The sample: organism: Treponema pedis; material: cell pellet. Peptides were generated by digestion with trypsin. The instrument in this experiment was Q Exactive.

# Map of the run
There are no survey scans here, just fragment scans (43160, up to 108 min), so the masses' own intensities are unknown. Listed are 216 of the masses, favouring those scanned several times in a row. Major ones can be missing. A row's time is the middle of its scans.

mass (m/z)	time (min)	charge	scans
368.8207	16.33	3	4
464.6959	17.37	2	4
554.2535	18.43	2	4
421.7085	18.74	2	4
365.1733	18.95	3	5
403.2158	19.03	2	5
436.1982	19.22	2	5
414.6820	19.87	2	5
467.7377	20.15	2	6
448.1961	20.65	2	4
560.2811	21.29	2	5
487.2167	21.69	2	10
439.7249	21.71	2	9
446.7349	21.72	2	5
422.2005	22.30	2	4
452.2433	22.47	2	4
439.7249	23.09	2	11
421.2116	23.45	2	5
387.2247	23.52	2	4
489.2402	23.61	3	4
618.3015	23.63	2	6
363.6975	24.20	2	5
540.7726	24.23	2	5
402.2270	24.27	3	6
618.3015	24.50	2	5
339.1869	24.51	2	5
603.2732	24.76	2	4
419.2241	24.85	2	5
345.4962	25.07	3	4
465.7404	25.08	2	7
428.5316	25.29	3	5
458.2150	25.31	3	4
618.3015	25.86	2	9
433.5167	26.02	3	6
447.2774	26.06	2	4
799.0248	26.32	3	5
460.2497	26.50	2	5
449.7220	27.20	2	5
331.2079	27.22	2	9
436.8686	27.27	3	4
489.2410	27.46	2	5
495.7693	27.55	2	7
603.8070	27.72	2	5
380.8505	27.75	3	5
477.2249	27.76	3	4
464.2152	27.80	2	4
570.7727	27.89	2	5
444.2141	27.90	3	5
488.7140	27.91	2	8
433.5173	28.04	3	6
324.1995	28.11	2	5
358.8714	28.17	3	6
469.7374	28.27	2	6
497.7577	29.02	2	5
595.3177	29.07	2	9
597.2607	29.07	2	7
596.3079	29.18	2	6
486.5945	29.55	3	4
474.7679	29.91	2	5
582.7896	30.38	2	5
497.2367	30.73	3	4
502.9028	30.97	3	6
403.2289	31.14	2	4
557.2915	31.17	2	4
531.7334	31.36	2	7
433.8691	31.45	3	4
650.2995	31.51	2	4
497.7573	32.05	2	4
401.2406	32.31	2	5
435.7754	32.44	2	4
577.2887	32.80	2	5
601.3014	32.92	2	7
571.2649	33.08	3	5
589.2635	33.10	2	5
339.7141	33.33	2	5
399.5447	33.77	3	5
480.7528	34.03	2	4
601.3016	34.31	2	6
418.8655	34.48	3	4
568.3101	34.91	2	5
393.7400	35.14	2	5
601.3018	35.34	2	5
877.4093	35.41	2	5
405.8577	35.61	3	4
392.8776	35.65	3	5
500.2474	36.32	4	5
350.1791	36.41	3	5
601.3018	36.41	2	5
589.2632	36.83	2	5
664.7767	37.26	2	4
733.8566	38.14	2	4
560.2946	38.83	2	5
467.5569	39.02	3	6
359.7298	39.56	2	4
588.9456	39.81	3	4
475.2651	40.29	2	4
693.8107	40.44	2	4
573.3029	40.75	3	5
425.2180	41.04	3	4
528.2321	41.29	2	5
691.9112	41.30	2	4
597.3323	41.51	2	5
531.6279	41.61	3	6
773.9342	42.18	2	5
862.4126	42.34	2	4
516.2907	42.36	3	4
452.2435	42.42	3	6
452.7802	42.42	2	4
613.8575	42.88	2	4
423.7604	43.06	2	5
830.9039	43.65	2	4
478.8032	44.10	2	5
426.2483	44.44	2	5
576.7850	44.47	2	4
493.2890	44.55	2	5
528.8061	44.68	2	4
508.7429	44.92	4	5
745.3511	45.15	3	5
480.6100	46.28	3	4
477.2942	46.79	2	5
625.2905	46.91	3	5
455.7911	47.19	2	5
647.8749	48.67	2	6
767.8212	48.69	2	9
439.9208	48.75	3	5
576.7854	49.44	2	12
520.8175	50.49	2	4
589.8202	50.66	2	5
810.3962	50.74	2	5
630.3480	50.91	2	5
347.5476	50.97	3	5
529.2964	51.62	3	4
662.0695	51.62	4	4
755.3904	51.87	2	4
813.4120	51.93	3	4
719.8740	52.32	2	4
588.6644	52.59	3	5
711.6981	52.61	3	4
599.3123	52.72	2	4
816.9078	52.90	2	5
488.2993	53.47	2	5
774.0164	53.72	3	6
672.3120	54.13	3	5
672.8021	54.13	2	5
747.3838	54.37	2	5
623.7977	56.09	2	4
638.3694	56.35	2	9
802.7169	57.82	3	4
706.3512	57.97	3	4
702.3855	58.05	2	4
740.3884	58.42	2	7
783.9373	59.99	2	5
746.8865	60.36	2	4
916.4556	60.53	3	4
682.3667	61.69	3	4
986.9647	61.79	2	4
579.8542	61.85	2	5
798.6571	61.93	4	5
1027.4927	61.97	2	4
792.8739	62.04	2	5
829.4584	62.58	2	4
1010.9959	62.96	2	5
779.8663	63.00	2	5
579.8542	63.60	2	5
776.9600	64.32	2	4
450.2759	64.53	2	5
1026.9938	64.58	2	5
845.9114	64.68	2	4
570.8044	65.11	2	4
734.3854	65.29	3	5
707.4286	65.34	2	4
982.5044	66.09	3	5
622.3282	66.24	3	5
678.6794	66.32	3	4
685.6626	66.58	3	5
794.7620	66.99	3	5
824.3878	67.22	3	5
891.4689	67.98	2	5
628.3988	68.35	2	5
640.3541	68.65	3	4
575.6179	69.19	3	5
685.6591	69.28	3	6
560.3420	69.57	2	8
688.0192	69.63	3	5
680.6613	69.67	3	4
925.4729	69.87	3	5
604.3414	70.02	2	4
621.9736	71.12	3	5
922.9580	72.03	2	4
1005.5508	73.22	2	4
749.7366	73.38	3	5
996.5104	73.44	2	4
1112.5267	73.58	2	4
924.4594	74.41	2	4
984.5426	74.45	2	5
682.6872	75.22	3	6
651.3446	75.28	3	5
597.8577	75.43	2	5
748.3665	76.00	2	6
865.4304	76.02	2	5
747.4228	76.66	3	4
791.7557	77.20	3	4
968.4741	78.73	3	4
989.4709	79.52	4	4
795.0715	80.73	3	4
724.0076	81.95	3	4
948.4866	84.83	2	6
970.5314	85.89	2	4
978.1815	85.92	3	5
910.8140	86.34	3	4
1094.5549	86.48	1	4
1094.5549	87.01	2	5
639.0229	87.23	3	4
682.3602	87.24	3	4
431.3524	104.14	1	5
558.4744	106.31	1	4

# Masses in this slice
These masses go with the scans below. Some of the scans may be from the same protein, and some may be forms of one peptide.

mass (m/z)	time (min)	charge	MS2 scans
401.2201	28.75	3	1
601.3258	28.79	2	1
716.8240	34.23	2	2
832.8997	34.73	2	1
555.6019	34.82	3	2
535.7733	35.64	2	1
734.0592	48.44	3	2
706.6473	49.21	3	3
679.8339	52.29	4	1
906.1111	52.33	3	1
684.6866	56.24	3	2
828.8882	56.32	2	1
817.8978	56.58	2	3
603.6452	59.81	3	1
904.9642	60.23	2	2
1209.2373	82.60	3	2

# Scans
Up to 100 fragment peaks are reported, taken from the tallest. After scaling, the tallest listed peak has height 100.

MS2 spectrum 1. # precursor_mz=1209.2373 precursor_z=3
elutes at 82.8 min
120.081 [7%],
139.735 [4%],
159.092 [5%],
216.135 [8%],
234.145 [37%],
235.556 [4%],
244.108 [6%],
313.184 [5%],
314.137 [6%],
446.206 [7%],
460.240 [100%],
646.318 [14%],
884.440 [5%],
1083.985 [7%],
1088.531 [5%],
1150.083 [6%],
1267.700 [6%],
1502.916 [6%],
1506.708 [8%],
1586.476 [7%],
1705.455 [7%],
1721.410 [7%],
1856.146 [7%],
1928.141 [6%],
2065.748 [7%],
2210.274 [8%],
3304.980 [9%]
Proposed peptide: LDAQNYQLAALGWNADFNDPSNFLETAWPESK
Reliability: 60%
Protein: Oligopeptide ABC transporter substrate-bindingprotein (TPE_2092, S6A4N0, Treponema pedis), if the peptide is right
Annotation:
* 120.081 = imm(F)
* 159.092 = imm(W)
* 216.135 = y2-H2O+
* 234.145 = y2+
* 244.108 = int(GW)
* 313.184 = int(QLA)
* 314.137 = int(PES)
* 446.206 = int(PSNF)
* 460.240 = y4+
* 646.318 = y5+
* 1088.531 = b10+

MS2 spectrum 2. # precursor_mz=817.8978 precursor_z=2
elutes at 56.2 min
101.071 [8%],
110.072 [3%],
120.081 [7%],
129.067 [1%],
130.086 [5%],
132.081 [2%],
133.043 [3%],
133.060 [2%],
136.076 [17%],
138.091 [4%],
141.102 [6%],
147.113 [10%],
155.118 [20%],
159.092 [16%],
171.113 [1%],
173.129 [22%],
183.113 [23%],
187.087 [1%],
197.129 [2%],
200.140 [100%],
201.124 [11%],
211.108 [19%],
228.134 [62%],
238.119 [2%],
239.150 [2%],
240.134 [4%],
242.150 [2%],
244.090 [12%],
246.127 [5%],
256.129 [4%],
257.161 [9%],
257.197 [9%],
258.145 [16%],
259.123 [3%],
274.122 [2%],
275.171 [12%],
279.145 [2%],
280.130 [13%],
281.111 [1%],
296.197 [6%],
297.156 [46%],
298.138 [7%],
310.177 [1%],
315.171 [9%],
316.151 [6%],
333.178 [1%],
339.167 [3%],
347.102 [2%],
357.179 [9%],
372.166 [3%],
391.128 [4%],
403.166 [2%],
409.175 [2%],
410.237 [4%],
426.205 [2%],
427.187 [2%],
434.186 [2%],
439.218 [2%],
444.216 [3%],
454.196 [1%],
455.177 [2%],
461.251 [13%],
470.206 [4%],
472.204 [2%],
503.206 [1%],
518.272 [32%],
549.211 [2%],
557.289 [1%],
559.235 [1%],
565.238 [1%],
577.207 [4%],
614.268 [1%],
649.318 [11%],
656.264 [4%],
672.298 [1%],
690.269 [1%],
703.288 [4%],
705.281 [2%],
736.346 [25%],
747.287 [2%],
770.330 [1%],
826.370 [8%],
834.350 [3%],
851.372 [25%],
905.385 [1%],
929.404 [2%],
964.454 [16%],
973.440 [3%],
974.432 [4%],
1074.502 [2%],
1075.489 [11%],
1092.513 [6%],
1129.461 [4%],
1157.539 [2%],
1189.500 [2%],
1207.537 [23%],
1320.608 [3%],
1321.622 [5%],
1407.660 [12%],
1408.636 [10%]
Proposed peptide: NLSIDQLDSMGWQK
Reliability: 99%
Protein: Oligopeptide ABC transporter substrate-bindingprotein (TPE_2092, S6A4N0, Treponema pedis)
Annotation:
* 101.071 = imm(Q)
* 130.086 = y1-NH3+
* 147.113 = y1+
* 159.092 = imm(W)
* 173.129 = int(LS-CO)
* 183.113 = int(LS-H2O)
* 200.140 = a2+
* 201.124 = int(LS)
* 211.108 = b2-NH3+
* 228.134 = b2+
* 242.150 = int(QL)
* 257.161 = y2-H2O+
* 258.145 = y2-NH3+
* 275.171 = y2+
* 297.156 = b3-H2O+
* 298.138 = b3-NH3+
* 316.151 = int(SID)
* 357.179 = int(IDQ)
* 372.166 = int(GWQ)
* 391.128 = int(DSMG)
* 410.237 = b4-H2O+
* 461.251 = y3+
* 472.204 = int(DQLD)
* 503.206 = int(MGWQ)
* 518.272 = y4+
* 649.318 = y5+
* 736.346 = y6+
* 834.350 = y7-NH3+
* 851.372 = y7+
* 964.454 = y8+
* 1074.502 = y9-H2O+
* 1075.489 = y9-NH3+
* 1092.513 = y9+
* 1207.537 = y10+
* 1407.660 = y12+
Looks chimeric with: C(cam)LEYHPTNNYALFGLADC(cam)YK/3 at m/z 817.04, with b2+ 274.122, y2+ 310.177, b3+ 403.166, y3+ 470.206, b5+ 703.288, y8+ 973.440

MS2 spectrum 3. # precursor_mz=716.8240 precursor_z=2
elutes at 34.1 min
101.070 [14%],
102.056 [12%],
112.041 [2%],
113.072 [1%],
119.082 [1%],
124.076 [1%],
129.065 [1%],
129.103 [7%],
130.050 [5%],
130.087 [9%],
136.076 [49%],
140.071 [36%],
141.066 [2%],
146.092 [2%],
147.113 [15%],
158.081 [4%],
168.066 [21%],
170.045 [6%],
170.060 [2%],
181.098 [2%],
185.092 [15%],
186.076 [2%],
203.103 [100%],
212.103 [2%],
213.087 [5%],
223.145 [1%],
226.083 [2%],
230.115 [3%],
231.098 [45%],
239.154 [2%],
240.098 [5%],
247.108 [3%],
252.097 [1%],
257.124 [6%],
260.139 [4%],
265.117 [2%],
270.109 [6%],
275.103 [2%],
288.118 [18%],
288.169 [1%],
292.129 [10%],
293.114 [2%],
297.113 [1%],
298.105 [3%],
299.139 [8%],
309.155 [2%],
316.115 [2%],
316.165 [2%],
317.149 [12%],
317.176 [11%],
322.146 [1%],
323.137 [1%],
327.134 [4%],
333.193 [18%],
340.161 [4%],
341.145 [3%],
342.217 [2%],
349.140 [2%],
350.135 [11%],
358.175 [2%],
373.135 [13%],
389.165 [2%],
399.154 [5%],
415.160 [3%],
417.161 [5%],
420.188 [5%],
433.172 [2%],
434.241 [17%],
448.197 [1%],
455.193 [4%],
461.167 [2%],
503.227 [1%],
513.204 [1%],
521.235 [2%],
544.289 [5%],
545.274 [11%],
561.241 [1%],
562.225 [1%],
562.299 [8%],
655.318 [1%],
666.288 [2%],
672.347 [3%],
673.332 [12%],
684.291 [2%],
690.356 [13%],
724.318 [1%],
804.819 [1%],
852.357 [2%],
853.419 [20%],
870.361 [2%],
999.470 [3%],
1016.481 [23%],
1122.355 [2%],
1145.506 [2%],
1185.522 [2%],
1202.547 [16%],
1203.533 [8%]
Proposed peptide: TEGEYYQQTWK
Reliability: 99%
Protein: Oligopeptide ABC transporter substrate-bindingprotein (TPE_2092, S6A4N0, Treponema pedis)
Annotation:
* 101.070 = imm(Q)
* 102.056 = imm(E)
* 129.103 = y1-H2O+
* 130.087 = y1-NH3+
* 136.076 = imm(Y)
* 147.113 = y1+
* 203.103 = a2+
* 212.103 = int(QT-H2O)
* 213.087 = b2-H2O+
* 230.115 = int(QT)
* 231.098 = b2+
* 257.124 = int(QQ)
* 265.117 = int(EY-CO)
* 270.109 = b3-H2O+
* 275.103 = int(EY-H2O)
* 288.118 = b3+
* 292.129 = int(YQ)
* 293.114 = int(EY)
* 298.105 = int(EGE-H2O)
* 299.139 = int(YY-CO)
* 316.115 = int(EGE)
* 316.165 = y2-NH3+
* 327.134 = int(YY)
* 333.193 = y2+
* 350.135 = int(GEY)
* 389.165 = a4+
* 399.154 = b4-H2O+
* 417.161 = b4+
* 420.188 = int(YQQ)
* 434.241 = y3+
* 455.193 = int(YYQ)
* 521.235 = int(YQQT)
* 544.289 = y4-H2O+
* 545.274 = y4-NH3+
* 562.299 = y4+
* 672.347 = y5-H2O+
* 673.332 = y5-NH3+
* 690.356 = y5+
* 853.419 = y6+
* 1016.481 = y7+
* 1185.522 = y9-NH3+
* 1202.547 = y9+

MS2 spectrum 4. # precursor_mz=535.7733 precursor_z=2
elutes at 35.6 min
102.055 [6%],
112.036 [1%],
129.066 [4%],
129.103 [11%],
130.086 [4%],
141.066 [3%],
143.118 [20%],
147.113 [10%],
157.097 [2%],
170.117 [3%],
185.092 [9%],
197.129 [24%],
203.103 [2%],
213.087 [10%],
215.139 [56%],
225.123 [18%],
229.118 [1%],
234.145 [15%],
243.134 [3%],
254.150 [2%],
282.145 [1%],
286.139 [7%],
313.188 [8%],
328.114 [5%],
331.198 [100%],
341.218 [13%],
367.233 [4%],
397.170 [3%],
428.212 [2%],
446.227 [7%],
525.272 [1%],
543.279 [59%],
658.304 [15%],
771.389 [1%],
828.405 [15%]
Proposed peptide: ELGLDPDPSK
Reliability: 99%
Protein: Oligopeptide ABC transporter substrate-bindingprotein (TPE_2092, S6A4N0, Treponema pedis)
Annotation:
* 102.055 = a1+
* 129.103 = y1-H2O+
* 130.086 = y1-NH3+
* 147.113 = y1+
* 157.097 = int(PS-CO)
* 185.092 = int(PS)
* 213.087 = int(DP)
* 215.139 = a2+
* 225.123 = b2-H2O+
* 229.118 = int(LD)
* 234.145 = y2+
* 243.134 = b2+
* 282.145 = b3-H2O+
* 286.139 = int(GLD)
* 313.188 = y3-H2O+
* 328.114 = int(DPD)
* 331.198 = y3+
* 397.170 = int(PDPS)
* 428.212 = y4-H2O+
* 446.227 = y4+
* 525.272 = y5-H2O+
* 543.279 = y5+
* 658.304 = y6+
* 771.389 = y7+
* 828.405 = y8+

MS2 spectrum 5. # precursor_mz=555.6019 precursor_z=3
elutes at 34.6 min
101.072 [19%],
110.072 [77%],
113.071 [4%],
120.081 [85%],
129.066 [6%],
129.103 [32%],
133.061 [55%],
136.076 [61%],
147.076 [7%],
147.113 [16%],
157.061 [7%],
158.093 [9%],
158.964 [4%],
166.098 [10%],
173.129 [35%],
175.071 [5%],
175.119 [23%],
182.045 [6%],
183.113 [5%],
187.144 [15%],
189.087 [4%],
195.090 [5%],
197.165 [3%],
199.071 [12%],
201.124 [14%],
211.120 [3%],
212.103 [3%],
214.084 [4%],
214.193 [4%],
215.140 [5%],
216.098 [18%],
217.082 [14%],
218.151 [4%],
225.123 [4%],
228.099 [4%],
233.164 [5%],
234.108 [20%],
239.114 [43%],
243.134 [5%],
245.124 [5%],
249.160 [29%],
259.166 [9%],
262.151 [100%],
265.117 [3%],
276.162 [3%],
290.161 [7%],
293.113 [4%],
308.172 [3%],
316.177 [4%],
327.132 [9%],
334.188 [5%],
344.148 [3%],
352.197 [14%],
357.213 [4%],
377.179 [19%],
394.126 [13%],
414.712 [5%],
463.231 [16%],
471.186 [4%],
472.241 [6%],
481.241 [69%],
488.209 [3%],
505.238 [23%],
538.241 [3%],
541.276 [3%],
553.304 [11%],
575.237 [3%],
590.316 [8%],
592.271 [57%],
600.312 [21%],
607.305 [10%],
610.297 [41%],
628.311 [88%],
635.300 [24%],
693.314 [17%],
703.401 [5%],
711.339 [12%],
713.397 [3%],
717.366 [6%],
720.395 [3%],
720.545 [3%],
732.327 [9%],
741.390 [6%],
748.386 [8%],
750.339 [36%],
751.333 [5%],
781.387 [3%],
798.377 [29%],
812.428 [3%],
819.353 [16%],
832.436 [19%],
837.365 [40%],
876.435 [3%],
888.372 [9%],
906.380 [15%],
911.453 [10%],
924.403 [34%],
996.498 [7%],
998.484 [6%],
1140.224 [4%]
Proposed peptide: HTIEFLSSGTSQDSR
Reliability: 99%
Protein: Oligopeptide ABC transporter substrate-bindingprotein (TPE_2092, S6A4N0, Treponema pedis)
Annotation:
* 101.072 = imm(Q)
* 110.072 = imm(H)
* 120.081 = imm(F)
* 147.076 = int(SS-CO)
* 157.061 = int(SS-H2O)
* 158.093 = y1-NH3+
* 173.129 = int(LS-CO)
* 175.071 = int(SS)
* 175.119 = y1+
* 183.113 = int(LS-H2O)
* 187.144 = int(TI-CO)
* 189.087 = int(TS)
* 201.124 = int(LS)
* 211.120 = a2+
* 215.140 = int(TI)
* 216.098 = int(SQ)
* 225.123 = int(IE-H2O)
* 239.114 = b2+
* 243.134 = int(IE)
* 245.124 = y2-NH3+
* 262.151 = y2+
* 334.188 = b3-H2O+
* 352.197 = b3+
* 377.179 = y3+
* 414.712 = b7++
* 463.231 = b4-H2O+
* 481.241 = b4+
* 488.209 = y4-NH3+
* 505.238 = y4+
* 575.237 = y5-NH3+
* 592.271 = y5+
* 600.312 = a5+
* 610.297 = b5-H2O+
* 628.311 = b5+
* 693.314 = y6+
* 713.397 = a6+
* 732.327 = y7-H2O+
* 741.390 = b6+
* 750.339 = y7+
* 819.353 = y8-H2O+
* 837.365 = y8+
* 924.403 = y9+

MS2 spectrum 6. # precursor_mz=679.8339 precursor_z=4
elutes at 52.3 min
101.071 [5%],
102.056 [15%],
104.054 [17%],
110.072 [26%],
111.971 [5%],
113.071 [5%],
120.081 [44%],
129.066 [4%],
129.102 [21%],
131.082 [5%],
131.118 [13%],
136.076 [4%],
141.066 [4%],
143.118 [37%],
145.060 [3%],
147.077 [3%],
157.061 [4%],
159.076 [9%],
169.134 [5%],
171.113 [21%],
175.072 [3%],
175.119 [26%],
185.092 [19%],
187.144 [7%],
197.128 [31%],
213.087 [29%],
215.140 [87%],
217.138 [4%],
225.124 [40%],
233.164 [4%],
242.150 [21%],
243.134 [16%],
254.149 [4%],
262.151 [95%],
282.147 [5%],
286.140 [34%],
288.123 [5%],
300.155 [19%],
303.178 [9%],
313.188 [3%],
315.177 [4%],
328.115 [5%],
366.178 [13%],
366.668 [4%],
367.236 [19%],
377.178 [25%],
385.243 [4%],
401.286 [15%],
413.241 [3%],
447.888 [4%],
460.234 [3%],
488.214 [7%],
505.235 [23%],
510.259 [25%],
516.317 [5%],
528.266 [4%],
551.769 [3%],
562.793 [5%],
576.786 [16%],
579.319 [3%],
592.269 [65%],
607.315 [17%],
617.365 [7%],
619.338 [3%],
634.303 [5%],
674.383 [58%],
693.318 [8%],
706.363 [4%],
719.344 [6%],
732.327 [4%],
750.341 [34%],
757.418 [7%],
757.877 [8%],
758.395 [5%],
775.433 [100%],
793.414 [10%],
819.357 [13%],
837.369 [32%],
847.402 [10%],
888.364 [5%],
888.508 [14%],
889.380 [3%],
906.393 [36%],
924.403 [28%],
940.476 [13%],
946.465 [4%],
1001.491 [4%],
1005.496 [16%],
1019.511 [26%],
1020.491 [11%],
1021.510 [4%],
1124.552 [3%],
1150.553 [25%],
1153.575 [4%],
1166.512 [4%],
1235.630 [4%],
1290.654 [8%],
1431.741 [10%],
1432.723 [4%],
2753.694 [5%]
Compared with scan 5, this peptide measures about 1051.52 Da heavier. The peaks in common include that scan's y2+, y3+, y4+, y5+, y6+, y7+, y8+ and y9+. Shifted by that mass, divided by the ion's charge: that scan's b7++ to 940.476 (b17++ here).
Proposed peptide: ELGLDPDPSKHTIEFLSSGTSQDSR
Reliability: 99%
Protein: Oligopeptide ABC transporter substrate-bindingprotein (TPE_2092, S6A4N0, Treponema pedis)
Annotation:
* 101.071 = imm(Q)
* 102.056 = a1+
* 110.072 = imm(H)
* 120.081 = imm(F)
* 131.082 = int(GT-CO)
* 141.066 = int(GT-H2O)
* 143.118 = int(LG-CO)
* 145.060 = int(SG)
* 147.077 = int(SS-CO)
* 157.061 = int(SS-H2O)
* 159.076 = int(GT)
* 171.113 = int(LG)
* 175.072 = int(SS)
* 175.119 = y1+
* 185.092 = int(PS)
* 213.087 = int(DP)
* 215.140 = a2+
* 225.124 = b2-H2O+
* 243.134 = b2+
* 262.151 = y2+
* 282.147 = b3-H2O+
* 286.140 = int(GLD)
* 288.123 = y5-NH3++
* 300.155 = b3+
* 313.188 = int(PSK)
* 328.115 = int(DPD)
* 366.668 = y7-H2O++
* 377.178 = y3+
* 385.243 = a4+
* 413.241 = b4+
* 488.214 = y4-NH3+
* 505.235 = y4+
* 510.259 = b5-H2O+
* 528.266 = b5+
* 592.269 = y5+
* 607.315 = b6-H2O+
* 693.318 = y6+
* 732.327 = y7-H2O+
* 750.341 = y7+
* 757.877 = b14-H2O++
* 819.357 = y8-H2O+
* 837.369 = y8+
* 906.393 = y9-H2O+
* 924.403 = y9+
* 940.476 = b17++
Looks chimeric with: IQVEHPVSEMITGTDIIR/3 at m/z 680.03, with b2+ 242.150, y3+ 401.286, y4+ 516.317, y5+ 617.365, y6+ 674.383, y7+ 775.433, b9+ 1019.511, b10+ 1150.553, y11+ 1235.630

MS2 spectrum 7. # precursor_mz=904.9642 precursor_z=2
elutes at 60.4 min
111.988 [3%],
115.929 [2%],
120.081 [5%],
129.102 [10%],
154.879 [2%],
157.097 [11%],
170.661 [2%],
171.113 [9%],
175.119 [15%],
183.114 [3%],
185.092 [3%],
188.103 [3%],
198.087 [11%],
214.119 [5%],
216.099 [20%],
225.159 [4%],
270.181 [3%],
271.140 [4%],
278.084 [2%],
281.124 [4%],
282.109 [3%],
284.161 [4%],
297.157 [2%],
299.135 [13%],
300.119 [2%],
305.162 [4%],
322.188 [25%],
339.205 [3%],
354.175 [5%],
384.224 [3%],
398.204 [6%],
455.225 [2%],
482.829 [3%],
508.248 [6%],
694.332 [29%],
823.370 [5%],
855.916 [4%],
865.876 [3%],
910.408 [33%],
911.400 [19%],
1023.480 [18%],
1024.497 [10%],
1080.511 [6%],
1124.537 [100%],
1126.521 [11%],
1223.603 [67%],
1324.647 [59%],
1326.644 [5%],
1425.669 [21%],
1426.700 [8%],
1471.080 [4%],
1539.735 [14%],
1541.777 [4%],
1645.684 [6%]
Proposed peptide: IGVNTTVTLSEWGEFR
Reliability: 99%
Protein: Oligopeptide ABC transporter substrate-bindingprotein (TPE_2092, S6A4N0, Treponema pedis)
Annotation:
* 120.081 = imm(F)
* 129.102 = int(GV-CO)
* 157.097 = int(GV)
* 171.113 = b2+
* 175.119 = y1+
* 188.103 = int(NT-CO)
* 198.087 = int(NT-H2O)
* 214.119 = int(VN)
* 216.099 = int(NT)
* 270.181 = b3+
* 271.140 = int(GVN)
* 305.162 = y2-NH3+
* 322.188 = y2+
* 384.224 = b4+
* 508.248 = y4+
* 694.332 = y5+
* 823.370 = y6+
* 910.408 = y7+
* 1023.480 = y8+
* 1124.537 = y9+
* 1223.603 = y10+
* 1324.647 = y11+
* 1539.735 = y13+

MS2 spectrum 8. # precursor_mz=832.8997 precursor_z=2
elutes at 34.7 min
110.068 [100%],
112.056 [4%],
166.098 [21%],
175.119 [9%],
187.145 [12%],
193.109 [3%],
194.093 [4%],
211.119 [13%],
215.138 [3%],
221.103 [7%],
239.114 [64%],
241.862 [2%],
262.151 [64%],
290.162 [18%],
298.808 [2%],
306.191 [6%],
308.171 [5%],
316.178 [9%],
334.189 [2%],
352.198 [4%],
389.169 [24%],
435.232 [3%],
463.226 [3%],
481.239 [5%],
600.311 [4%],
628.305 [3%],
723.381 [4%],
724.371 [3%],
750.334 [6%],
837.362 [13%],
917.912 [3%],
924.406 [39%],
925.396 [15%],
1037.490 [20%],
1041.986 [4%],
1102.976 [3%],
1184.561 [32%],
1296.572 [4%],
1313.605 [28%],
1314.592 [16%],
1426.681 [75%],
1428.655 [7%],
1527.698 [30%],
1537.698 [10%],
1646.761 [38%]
Same neutral mass as scan 5, at another charge and at about the same time. Shared peaks include scan 5's b3+, b4+, b5+, y1+, y2+, y7+, y8+ and y9+.
Proposed peptide: HTIEFLSSGTSQDSR
Reliability: 99%
Protein: Oligopeptide ABC transporter substrate-bindingprotein (TPE_2092, S6A4N0, Treponema pedis)
Annotation:
* 175.119 = y1+
* 187.145 = int(TI-CO)
* 211.119 = a2+
* 215.138 = int(TI)
* 221.103 = b2-H2O+
* 239.114 = b2+
* 262.151 = y2+
* 334.189 = b3-H2O+
* 352.198 = b3+
* 463.226 = b4-H2O+
* 481.239 = b4+
* 600.311 = a5+
* 628.305 = b5+
* 723.381 = b6-H2O+
* 750.334 = y7+
* 837.362 = y8+
* 924.406 = y9+
* 1037.490 = y10+
* 1184.561 = y11+
* 1296.572 = y12-NH3+
* 1313.605 = y12+
* 1426.681 = y13+

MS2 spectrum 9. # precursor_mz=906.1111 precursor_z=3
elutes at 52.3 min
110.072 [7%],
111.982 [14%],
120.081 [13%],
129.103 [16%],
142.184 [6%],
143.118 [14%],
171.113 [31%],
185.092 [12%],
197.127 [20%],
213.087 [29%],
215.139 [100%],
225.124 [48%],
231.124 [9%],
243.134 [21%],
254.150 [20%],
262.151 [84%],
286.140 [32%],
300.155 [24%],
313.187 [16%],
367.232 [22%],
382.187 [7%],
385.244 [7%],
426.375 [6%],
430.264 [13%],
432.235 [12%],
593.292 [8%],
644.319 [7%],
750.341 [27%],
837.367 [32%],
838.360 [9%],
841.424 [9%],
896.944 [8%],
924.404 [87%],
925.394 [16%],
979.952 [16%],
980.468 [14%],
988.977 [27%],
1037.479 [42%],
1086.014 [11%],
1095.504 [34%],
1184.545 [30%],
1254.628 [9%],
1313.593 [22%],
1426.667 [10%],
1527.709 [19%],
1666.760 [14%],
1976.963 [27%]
Same neutral mass as scan 6, at another charge and at about the same time. Recurring here: scan 6's b2+, b3+, y2+, y7+, y8+ and y9+.
Proposed peptide: ELGLDPDPSKHTIEFLSSGTSQDSR
Reliability: 99%
Protein: Oligopeptide ABC transporter substrate-bindingprotein (TPE_2092, S6A4N0, Treponema pedis)
Annotation:
* 110.072 = imm(H)
* 120.081 = imm(F)
* 143.118 = int(LG-CO)
* 171.113 = int(LG)
* 185.092 = int(PS)
* 213.087 = int(DP)
* 215.139 = a2+
* 225.124 = b2-H2O+
* 243.134 = b2+
* 262.151 = y2+
* 286.140 = int(GLD)
* 300.155 = b3+
* 313.187 = int(PSK)
* 750.341 = y7+
* 837.367 = y8+
* 896.944 = b16++
* 924.404 = y9+
* 980.468 = y18-NH3++
* 988.977 = y18++
* 1037.479 = y10+
* 1086.014 = y20-H2O++
* 1184.545 = y11+
* 1313.593 = y12+
* 1426.667 = y13+
* 1527.709 = y14+
* 1976.963 = y18+

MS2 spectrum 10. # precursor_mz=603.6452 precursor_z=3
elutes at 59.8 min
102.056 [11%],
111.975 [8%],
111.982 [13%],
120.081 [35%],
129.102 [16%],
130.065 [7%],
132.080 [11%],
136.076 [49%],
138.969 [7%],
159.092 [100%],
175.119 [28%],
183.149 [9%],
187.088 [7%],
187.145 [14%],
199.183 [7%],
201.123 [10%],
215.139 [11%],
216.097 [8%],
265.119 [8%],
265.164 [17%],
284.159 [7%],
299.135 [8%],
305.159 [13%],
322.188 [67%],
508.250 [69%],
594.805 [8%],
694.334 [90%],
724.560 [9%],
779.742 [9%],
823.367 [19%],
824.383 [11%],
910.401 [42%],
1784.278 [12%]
The same neutral mass as scan 7, in a different charge state. Shared peaks include scan 7's y1+, y2+, y4+, y5+, y6+ and y7+.
Proposed peptide: IGVNTTVTLSEWGEFR
Reliability: 90%
Protein: Oligopeptide ABC transporter substrate-bindingprotein (TPE_2092, S6A4N0, Treponema pedis)
Annotation:
* 102.056 = imm(E)
* 120.081 = imm(F)
* 159.092 = imm(W)
* 175.119 = y1+
* 187.145 = int(TL-CO)
* 201.123 = int(TV)
* 215.139 = int(TL)
* 216.097 = int(NT)
* 305.159 = y2-NH3+
* 322.188 = y2+
* 508.250 = y4+
* 694.334 = y5+
* 823.367 = y6+
* 910.401 = y7+

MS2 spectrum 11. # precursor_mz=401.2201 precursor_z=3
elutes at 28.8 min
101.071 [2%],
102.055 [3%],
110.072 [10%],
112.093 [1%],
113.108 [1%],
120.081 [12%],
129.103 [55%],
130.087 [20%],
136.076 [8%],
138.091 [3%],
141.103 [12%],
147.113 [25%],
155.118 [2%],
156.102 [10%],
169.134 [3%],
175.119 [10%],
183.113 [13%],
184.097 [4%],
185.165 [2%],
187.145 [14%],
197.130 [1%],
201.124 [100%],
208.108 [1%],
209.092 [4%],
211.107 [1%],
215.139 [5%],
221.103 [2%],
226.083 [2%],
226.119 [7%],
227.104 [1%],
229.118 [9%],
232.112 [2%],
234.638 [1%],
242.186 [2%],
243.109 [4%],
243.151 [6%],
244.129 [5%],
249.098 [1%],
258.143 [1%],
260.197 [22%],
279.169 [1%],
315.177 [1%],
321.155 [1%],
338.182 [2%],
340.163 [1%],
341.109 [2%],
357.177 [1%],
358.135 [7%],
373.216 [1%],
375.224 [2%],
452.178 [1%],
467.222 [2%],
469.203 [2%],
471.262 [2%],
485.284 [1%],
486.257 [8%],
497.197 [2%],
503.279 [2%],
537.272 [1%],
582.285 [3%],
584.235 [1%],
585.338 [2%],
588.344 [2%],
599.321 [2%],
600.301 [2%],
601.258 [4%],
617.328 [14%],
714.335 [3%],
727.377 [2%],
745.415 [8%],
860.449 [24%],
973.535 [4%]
Proposed peptide: DLIDKNQDLK
Reliability: 99%
Protein: Oligopeptide ABC transporter substrate-bindingprotein (TPE_2092, S6A4N0, Treponema pedis)
Annotation:
* 101.071 = imm(Q)
* 129.103 = y1-H2O+
* 130.087 = y1-NH3+
* 147.113 = y1+
* 201.124 = a2+
* 211.107 = b2-H2O+
* 229.118 = b2+
* 242.186 = y2-H2O+
* 243.109 = int(NQ)
* 244.129 = int(DK)
* 260.197 = y2+
* 357.177 = int(QDL)
* 358.135 = int(NQD)
* 373.216 = y6++
* 375.224 = y3+
* 486.257 = y4-NH3+
* 503.279 = y4+
* 599.321 = y5-H2O+
* 600.301 = y5-NH3+
* 617.328 = y5+
* 745.415 = y6+
* 860.449 = y7+
* 973.535 = y8+

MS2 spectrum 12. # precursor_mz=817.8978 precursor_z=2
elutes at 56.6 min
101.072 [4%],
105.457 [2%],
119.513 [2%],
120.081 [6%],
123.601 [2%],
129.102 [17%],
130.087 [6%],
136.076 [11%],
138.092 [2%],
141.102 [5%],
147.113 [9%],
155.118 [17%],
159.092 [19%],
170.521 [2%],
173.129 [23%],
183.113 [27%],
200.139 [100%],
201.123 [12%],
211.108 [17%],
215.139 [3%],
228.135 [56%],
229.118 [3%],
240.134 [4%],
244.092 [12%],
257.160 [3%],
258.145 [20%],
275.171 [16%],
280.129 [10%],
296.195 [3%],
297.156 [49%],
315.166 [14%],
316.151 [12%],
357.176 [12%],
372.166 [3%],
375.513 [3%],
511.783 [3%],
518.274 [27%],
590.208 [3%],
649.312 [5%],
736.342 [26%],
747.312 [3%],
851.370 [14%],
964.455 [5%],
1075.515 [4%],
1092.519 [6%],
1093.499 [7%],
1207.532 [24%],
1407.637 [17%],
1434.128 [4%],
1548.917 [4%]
The same precursor as scan 2 and at about the same time. Recurring here: scan 2's y4+, y5+, y6+, y7+, y8+, y9+, y10+ and y12+.
Proposed peptide: NLSIDQLDSMGWQK
Reliability: 99%
Protein: Oligopeptide ABC transporter substrate-bindingprotein (TPE_2092, S6A4N0, Treponema pedis)
Annotation:
* 101.072 = imm(Q)
* 129.102 = y1-H2O+
* 130.087 = y1-NH3+
* 147.113 = y1+
* 159.092 = imm(W)
* 173.129 = int(LS-CO)
* 183.113 = int(LS-H2O)
* 200.139 = a2+
* 201.123 = int(LS)
* 211.108 = b2-NH3+
* 228.135 = b2+
* 229.118 = int(ID)
* 244.092 = int(DQ)
* 257.160 = y2-H2O+
* 258.145 = y2-NH3+
* 275.171 = y2+
* 297.156 = b3-H2O+
* 315.166 = b3+
* 316.151 = int(SID)
* 357.176 = int(IDQ)
* 372.166 = int(GWQ)
* 518.274 = y4+
* 649.312 = y5+
* 736.342 = y6+
* 851.370 = y7+
* 964.455 = y8+
* 1092.519 = y9+
* 1207.532 = y10+
* 1407.637 = y12+

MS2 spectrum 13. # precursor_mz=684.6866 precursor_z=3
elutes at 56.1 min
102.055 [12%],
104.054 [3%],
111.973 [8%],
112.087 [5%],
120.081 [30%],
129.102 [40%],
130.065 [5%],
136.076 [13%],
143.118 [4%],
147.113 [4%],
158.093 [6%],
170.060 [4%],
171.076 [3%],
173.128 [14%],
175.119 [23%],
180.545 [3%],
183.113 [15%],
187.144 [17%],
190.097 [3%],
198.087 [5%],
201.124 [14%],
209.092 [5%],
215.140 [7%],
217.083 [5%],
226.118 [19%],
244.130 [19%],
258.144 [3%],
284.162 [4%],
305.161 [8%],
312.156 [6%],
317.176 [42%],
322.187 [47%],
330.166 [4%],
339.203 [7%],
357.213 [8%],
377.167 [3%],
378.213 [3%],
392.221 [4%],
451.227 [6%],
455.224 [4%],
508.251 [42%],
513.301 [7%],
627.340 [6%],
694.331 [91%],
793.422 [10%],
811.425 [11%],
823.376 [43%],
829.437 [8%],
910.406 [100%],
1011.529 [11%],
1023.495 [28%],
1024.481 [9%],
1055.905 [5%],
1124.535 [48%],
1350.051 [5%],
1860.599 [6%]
Compared with scan 7, this peptide measures about 243.12 Da heavier. Shared peaks include that scan's y1+, y2+, y4+, y5+, y6+, y7+, y8+ and y9+. Shifted by that mass: that scan's b3+ to 513.301 (b5+ here), b4+ to 627.340 (b6+ here).
Proposed peptide: DKIGVNTTVTLSEWGEFR
Reliability: 99%
Protein: Oligopeptide ABC transporter substrate-bindingprotein (TPE_2092, S6A4N0, Treponema pedis)
Annotation:
* 102.055 = imm(E)
* 112.087 = imm(R-NH3)
* 120.081 = imm(F)
* 158.093 = y1-NH3+
* 173.128 = int(TV-CO)
* 175.119 = y1+
* 183.113 = int(TV-H2O)
* 187.144 = int(TL-CO)
* 201.124 = int(TV)
* 215.140 = int(TL)
* 217.083 = int(SE)
* 226.118 = y3++
* 244.130 = b2+
* 305.161 = y2-NH3+
* 312.156 = int(LSE-H2O)
* 322.187 = y2+
* 330.166 = int(LSE)
* 339.203 = b3-H2O+
* 357.213 = b3+
* 451.227 = y3+
* 508.251 = y4+
* 513.301 = b5+
* 627.340 = b6+
* 694.331 = y5+
* 811.425 = b8-H2O+
* 823.376 = y6+
* 829.437 = b8+
* 910.406 = y7+
* 1023.495 = y8+
* 1124.535 = y9+

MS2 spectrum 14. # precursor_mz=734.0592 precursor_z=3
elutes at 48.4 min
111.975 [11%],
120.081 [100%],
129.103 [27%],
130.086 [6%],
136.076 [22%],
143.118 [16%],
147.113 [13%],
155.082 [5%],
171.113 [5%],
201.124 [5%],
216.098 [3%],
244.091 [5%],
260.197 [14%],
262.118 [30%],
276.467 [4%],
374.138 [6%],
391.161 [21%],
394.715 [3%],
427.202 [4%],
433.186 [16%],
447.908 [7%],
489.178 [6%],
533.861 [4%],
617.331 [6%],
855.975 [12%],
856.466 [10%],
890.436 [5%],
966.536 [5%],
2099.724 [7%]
Compared with scan 11, this peptide measures about 998.52 Da heavier. Shared peaks include scan 11's y1+, y2+ and y5+.
Proposed peptide: FNEVGAGPVKDLIDKNQDLK
Reliability: 90%
Protein: Oligopeptide ABC transporter substrate-bindingprotein (TPE_2092, S6A4N0, Treponema pedis)
Annotation:
* 120.081 = imm(F)
* 129.103 = y1-H2O+
* 130.086 = y1-NH3+
* 147.113 = y1+
* 155.082 = int(GP)
* 216.098 = int(NE-CO)
* 244.091 = int(NE)
* 260.197 = y2+
* 262.118 = b2+
* 374.138 = b3-NH3+
* 391.161 = b3+
* 617.331 = y5+
* 855.975 = y16++

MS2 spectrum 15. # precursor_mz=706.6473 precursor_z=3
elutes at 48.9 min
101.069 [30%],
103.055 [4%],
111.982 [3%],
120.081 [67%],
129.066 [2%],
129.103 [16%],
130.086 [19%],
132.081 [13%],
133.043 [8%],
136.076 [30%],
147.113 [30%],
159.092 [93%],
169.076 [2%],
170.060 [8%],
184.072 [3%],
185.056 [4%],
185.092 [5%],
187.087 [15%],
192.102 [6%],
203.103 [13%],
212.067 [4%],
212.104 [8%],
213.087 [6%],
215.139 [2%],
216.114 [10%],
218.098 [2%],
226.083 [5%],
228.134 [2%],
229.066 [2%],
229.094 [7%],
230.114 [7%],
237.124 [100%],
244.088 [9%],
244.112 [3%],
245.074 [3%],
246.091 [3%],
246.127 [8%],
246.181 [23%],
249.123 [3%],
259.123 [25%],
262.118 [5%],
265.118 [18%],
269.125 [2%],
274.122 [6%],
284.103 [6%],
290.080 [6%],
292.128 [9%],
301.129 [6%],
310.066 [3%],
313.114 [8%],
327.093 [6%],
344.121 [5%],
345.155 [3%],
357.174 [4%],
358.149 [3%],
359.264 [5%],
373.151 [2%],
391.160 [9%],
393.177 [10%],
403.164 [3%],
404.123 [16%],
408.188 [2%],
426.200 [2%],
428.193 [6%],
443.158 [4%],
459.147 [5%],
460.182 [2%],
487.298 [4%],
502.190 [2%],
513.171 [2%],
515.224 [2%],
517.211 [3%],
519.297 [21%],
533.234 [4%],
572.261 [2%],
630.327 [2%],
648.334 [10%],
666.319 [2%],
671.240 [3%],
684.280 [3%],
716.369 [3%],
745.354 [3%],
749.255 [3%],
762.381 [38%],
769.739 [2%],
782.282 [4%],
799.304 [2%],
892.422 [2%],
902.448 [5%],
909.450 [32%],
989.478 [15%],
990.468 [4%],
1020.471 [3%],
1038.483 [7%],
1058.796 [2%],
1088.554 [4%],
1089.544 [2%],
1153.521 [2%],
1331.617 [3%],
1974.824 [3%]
Proposed peptide: TYQTGWNNDEFNEC(cam)IVK
Reliability: 99%
Protein: Oligopeptide ABC transporter substrate-bindingprotein (TPE_2092, S6A4N0, Treponema pedis)
Annotation:
* 120.081 = imm(F)
* 129.103 = y1-H2O+
* 130.086 = y1-NH3+
* 133.043 = imm(C(cam))
* 136.076 = imm(Y)
* 147.113 = y1+
* 159.092 = imm(W)
* 212.104 = int(QT-H2O)
* 229.094 = int(NN)
* 230.114 = int(QT)
* 237.124 = a2+
* 245.074 = int(DE)
* 246.127 = int(C(cam)I-CO)
* 246.181 = y2+
* 262.118 = int(FN)
* 265.118 = b2+
* 274.122 = int(C(cam)I)
* 290.080 = int(EC(cam))
* 292.128 = int(YQ)
* 301.129 = int(WN)
* 344.121 = int(NND)
* 345.155 = int(TGW)
* 358.149 = int(GWN)
* 359.264 = y3+
* 373.151 = int(EFN-H2O)
* 391.160 = int(EFN)
* 393.177 = b3+
* 403.164 = int(EC(cam)I)
* 404.123 = int(NEC(cam))
* 517.211 = int(NEC(cam)I)
* 519.297 = y4+
* 533.234 = b5-H2O+
* 630.327 = y5-H2O+
* 648.334 = y5+
* 745.354 = y6-NH3+
* 762.381 = y6+
* 892.422 = y7-NH3+
* 909.450 = y7+
* 1020.471 = y8-H2O+
* 1038.483 = y8+
* 1153.521 = y9+

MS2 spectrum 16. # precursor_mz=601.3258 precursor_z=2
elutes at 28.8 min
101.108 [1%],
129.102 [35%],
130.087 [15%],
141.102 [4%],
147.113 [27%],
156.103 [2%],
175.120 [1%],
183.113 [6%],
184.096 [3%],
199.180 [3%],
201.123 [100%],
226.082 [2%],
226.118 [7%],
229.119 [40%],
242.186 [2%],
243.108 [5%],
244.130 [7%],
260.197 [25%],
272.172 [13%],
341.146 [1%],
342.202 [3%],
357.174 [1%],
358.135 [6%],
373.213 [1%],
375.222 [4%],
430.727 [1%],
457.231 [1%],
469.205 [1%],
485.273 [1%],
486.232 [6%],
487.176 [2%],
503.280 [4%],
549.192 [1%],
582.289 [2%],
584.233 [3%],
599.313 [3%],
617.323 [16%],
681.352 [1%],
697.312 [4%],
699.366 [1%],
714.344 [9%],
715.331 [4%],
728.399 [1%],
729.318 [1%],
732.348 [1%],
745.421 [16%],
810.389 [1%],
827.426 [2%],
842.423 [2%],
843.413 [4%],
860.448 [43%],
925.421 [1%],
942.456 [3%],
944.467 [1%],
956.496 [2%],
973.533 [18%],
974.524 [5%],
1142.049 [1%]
The same neutral mass as scan 11, at another charge and at about the same time. The peaks in common include scan 11's y2+, y3+, y4+, y5+, y6+, y6++, y7+ and y8+.
Proposed peptide: DLIDKNQDLK
Reliability: 99%
Protein: Oligopeptide ABC transporter substrate-bindingprotein (TPE_2092, S6A4N0, Treponema pedis)
Annotation:
* 101.108 = imm(K)
* 129.102 = y1-H2O+
* 130.087 = y1-NH3+
* 147.113 = y1+
* 201.123 = a2+
* 229.119 = b2+
* 242.186 = y2-H2O+
* 243.108 = int(NQ)
* 244.130 = int(DK)
* 260.197 = y2+
* 342.202 = b3+
* 357.174 = int(QDL)
* 358.135 = int(NQD)
* 373.213 = y6++
* 375.222 = y3+
* 430.727 = y7++
* 457.231 = b4+
* 485.273 = y4-H2O+
* 486.232 = int(DKNQ)
* 503.280 = y4+
* 599.313 = y5-H2O+
* 617.323 = y5+
* 681.352 = b6-H2O+
* 699.366 = b6+
* 728.399 = y6-NH3+
* 745.421 = y6+
* 827.426 = b7+
* 843.413 = y7-NH3+
* 860.448 = y7+
* 925.421 = b8-NH3+
* 942.456 = b8+
* 956.496 = y8-NH3+
* 973.533 = y8+

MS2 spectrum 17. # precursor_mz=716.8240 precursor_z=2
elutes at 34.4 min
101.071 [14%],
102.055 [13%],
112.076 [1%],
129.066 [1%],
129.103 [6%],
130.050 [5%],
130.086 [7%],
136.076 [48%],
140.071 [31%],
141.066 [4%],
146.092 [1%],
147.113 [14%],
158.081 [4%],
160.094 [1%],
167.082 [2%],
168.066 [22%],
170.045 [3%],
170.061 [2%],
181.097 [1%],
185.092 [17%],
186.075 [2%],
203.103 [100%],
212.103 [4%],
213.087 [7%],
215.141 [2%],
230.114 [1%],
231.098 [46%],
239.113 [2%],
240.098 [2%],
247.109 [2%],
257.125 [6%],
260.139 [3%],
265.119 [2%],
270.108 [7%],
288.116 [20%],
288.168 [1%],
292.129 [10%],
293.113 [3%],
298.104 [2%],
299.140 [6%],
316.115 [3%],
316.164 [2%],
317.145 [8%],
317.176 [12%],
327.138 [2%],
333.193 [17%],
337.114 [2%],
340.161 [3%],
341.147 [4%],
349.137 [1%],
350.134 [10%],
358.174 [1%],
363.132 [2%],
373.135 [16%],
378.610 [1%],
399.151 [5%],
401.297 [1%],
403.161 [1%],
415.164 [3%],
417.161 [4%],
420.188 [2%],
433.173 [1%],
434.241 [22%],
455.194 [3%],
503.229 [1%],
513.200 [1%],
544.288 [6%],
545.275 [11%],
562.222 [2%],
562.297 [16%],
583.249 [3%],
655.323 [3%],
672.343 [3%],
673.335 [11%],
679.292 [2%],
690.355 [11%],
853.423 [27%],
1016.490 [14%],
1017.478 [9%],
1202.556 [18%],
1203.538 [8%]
The same precursor as scan 3 and at about the same time. The peaks in common include that scan's y1+, y2+, y3+, y4+, y5+, y6+, y7+ and y9+.
Proposed peptide: TEGEYYQQTWK
Reliability: 99%
Protein: Oligopeptide ABC transporter substrate-bindingprotein (TPE_2092, S6A4N0, Treponema pedis)
Annotation:
* 101.071 = imm(Q)
* 102.055 = imm(E)
* 129.103 = y1-H2O+
* 130.086 = y1-NH3+
* 136.076 = imm(Y)
* 147.113 = y1+
* 203.103 = a2+
* 212.103 = int(QT-H2O)
* 213.087 = b2-H2O+
* 230.114 = int(QT)
* 231.098 = b2+
* 257.125 = int(QQ)
* 265.119 = int(EY-CO)
* 270.108 = b3-H2O+
* 288.116 = b3+
* 292.129 = int(YQ)
* 293.113 = int(EY)
* 298.104 = int(EGE-H2O)
* 316.115 = int(EGE)
* 316.164 = y2-NH3+
* 333.193 = y2+
* 340.161 = int(QQT-H2O)
* 350.134 = int(GEY)
* 358.174 = int(QQT)
* 399.151 = b4-H2O+
* 417.161 = b4+
* 420.188 = int(YQQ)
* 434.241 = y3+
* 455.194 = int(YYQ)
* 513.200 = int(GEYY)
* 544.288 = y4-H2O+
* 545.275 = y4-NH3+
* 562.222 = b5-H2O+
* 562.297 = y4+
* 583.249 = int(YYQQ)
* 672.343 = y5-H2O+
* 673.335 = y5-NH3+
* 690.355 = y5+
* 853.423 = y6+
* 1016.490 = y7+
* 1202.556 = y9+

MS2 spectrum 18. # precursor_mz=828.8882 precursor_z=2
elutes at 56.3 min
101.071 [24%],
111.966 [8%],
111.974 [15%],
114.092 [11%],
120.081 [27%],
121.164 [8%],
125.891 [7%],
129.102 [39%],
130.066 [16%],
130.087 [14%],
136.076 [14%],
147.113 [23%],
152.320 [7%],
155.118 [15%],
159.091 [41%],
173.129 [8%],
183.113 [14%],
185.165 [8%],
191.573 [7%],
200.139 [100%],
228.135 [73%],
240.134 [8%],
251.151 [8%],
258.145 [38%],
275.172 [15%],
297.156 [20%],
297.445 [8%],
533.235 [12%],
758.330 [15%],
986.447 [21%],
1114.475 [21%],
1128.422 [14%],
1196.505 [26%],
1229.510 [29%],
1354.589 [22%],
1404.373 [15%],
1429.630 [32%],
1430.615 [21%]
Relative to scan 2, this peptide measures about 21.98 Da heavier. Recurring here: scan 2's b2+, y1+ and y2+. Moved by the same mass: that scan's y8+ to 986.447, y9+ to 1114.475, y10+ to 1229.510, y12+ to 1429.630.
Proposed peptide: NLSIDQLDSMGWQK and a sodium ion in place of a proton (+21.982 Da), position not fixed by the fragments
Reliability: 90%
Protein: Oligopeptide ABC transporter substrate-bindingprotein (TPE_2092, S6A4N0, Treponema pedis)
Annotation:
* 101.071 = imm(Q)
* 129.102 = y1-H2O+
* 130.087 = y1-NH3+
* 147.113 = y1+
* 159.091 = imm(W)
* 200.139 = a2+
* 228.135 = b2+
* 258.145 = y2-NH3+
* 275.172 = y2+
* 297.156 = b3-H2O+
* 986.447 = y8+
* 1114.475 = y9+
* 1196.505 = b11+
* 1229.510 = y10+
* 1429.630 = y12+

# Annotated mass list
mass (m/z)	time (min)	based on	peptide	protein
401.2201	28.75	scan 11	DLIDKNQDLK	Oligopeptide ABC transporter substrate-bindingprotein (S6A4N0)
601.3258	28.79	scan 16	DLIDKNQDLK	Oligopeptide ABC transporter substrate-bindingprotein (S6A4N0)
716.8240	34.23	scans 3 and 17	TEGEYYQQTWK	Oligopeptide ABC transporter substrate-bindingprotein (S6A4N0)
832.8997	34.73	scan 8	HTIEFLSSGTSQDSR	Oligopeptide ABC transporter substrate-bindingprotein (S6A4N0)
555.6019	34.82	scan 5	HTIEFLSSGTSQDSR	Oligopeptide ABC transporter substrate-bindingprotein (S6A4N0)
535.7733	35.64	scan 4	ELGLDPDPSK	Oligopeptide ABC transporter substrate-bindingprotein (S6A4N0)
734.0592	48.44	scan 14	FNEVGAGPVKDLIDKNQDLK	Oligopeptide ABC transporter substrate-bindingprotein (S6A4N0)
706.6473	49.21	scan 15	TYQTGWNNDEFNEC(cam)IVK	Oligopeptide ABC transporter substrate-bindingprotein (S6A4N0)
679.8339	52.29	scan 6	ELGLDPDPSKHTIEFLSSGTSQDSR	Oligopeptide ABC transporter substrate-bindingprotein (S6A4N0)
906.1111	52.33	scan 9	ELGLDPDPSKHTIEFLSSGTSQDSR	Oligopeptide ABC transporter substrate-bindingprotein (S6A4N0)
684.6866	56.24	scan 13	DKIGVNTTVTLSEWGEFR	Oligopeptide ABC transporter substrate-bindingprotein (S6A4N0)
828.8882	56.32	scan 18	NLSIDQLDSMGWQK + a sodium ion in place of a proton (+21.982 Da) (site open)	Oligopeptide ABC transporter substrate-bindingprotein (S6A4N0)
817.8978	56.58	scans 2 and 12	NLSIDQLDSMGWQK	Oligopeptide ABC transporter substrate-bindingprotein (S6A4N0)
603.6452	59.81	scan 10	IGVNTTVTLSEWGEFR	Oligopeptide ABC transporter substrate-bindingprotein (S6A4N0)
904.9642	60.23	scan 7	IGVNTTVTLSEWGEFR	Oligopeptide ABC transporter substrate-bindingprotein (S6A4N0)
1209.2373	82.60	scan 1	LDAQNYQLAALGWNADFNDPSNFLETAWPESK (uncertain)	Oligopeptide ABC transporter substrate-bindingprotein (S6A4N0), if the peptide is right

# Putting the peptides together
- Scans 2, 3, 4, 5, 6, 7, 8, 9, 10, 11, 12, 13, 14, 15, 16, 17 and 18: 10 peptides of Oligopeptide ABC transporter substrate-bindingprotein (TPE_2092, S6A4N0, Treponema pedis). These scans cover residues 348-367, 376-429, 464-480 and 526-539 of its 546 residues. Scan 1 may belong here too.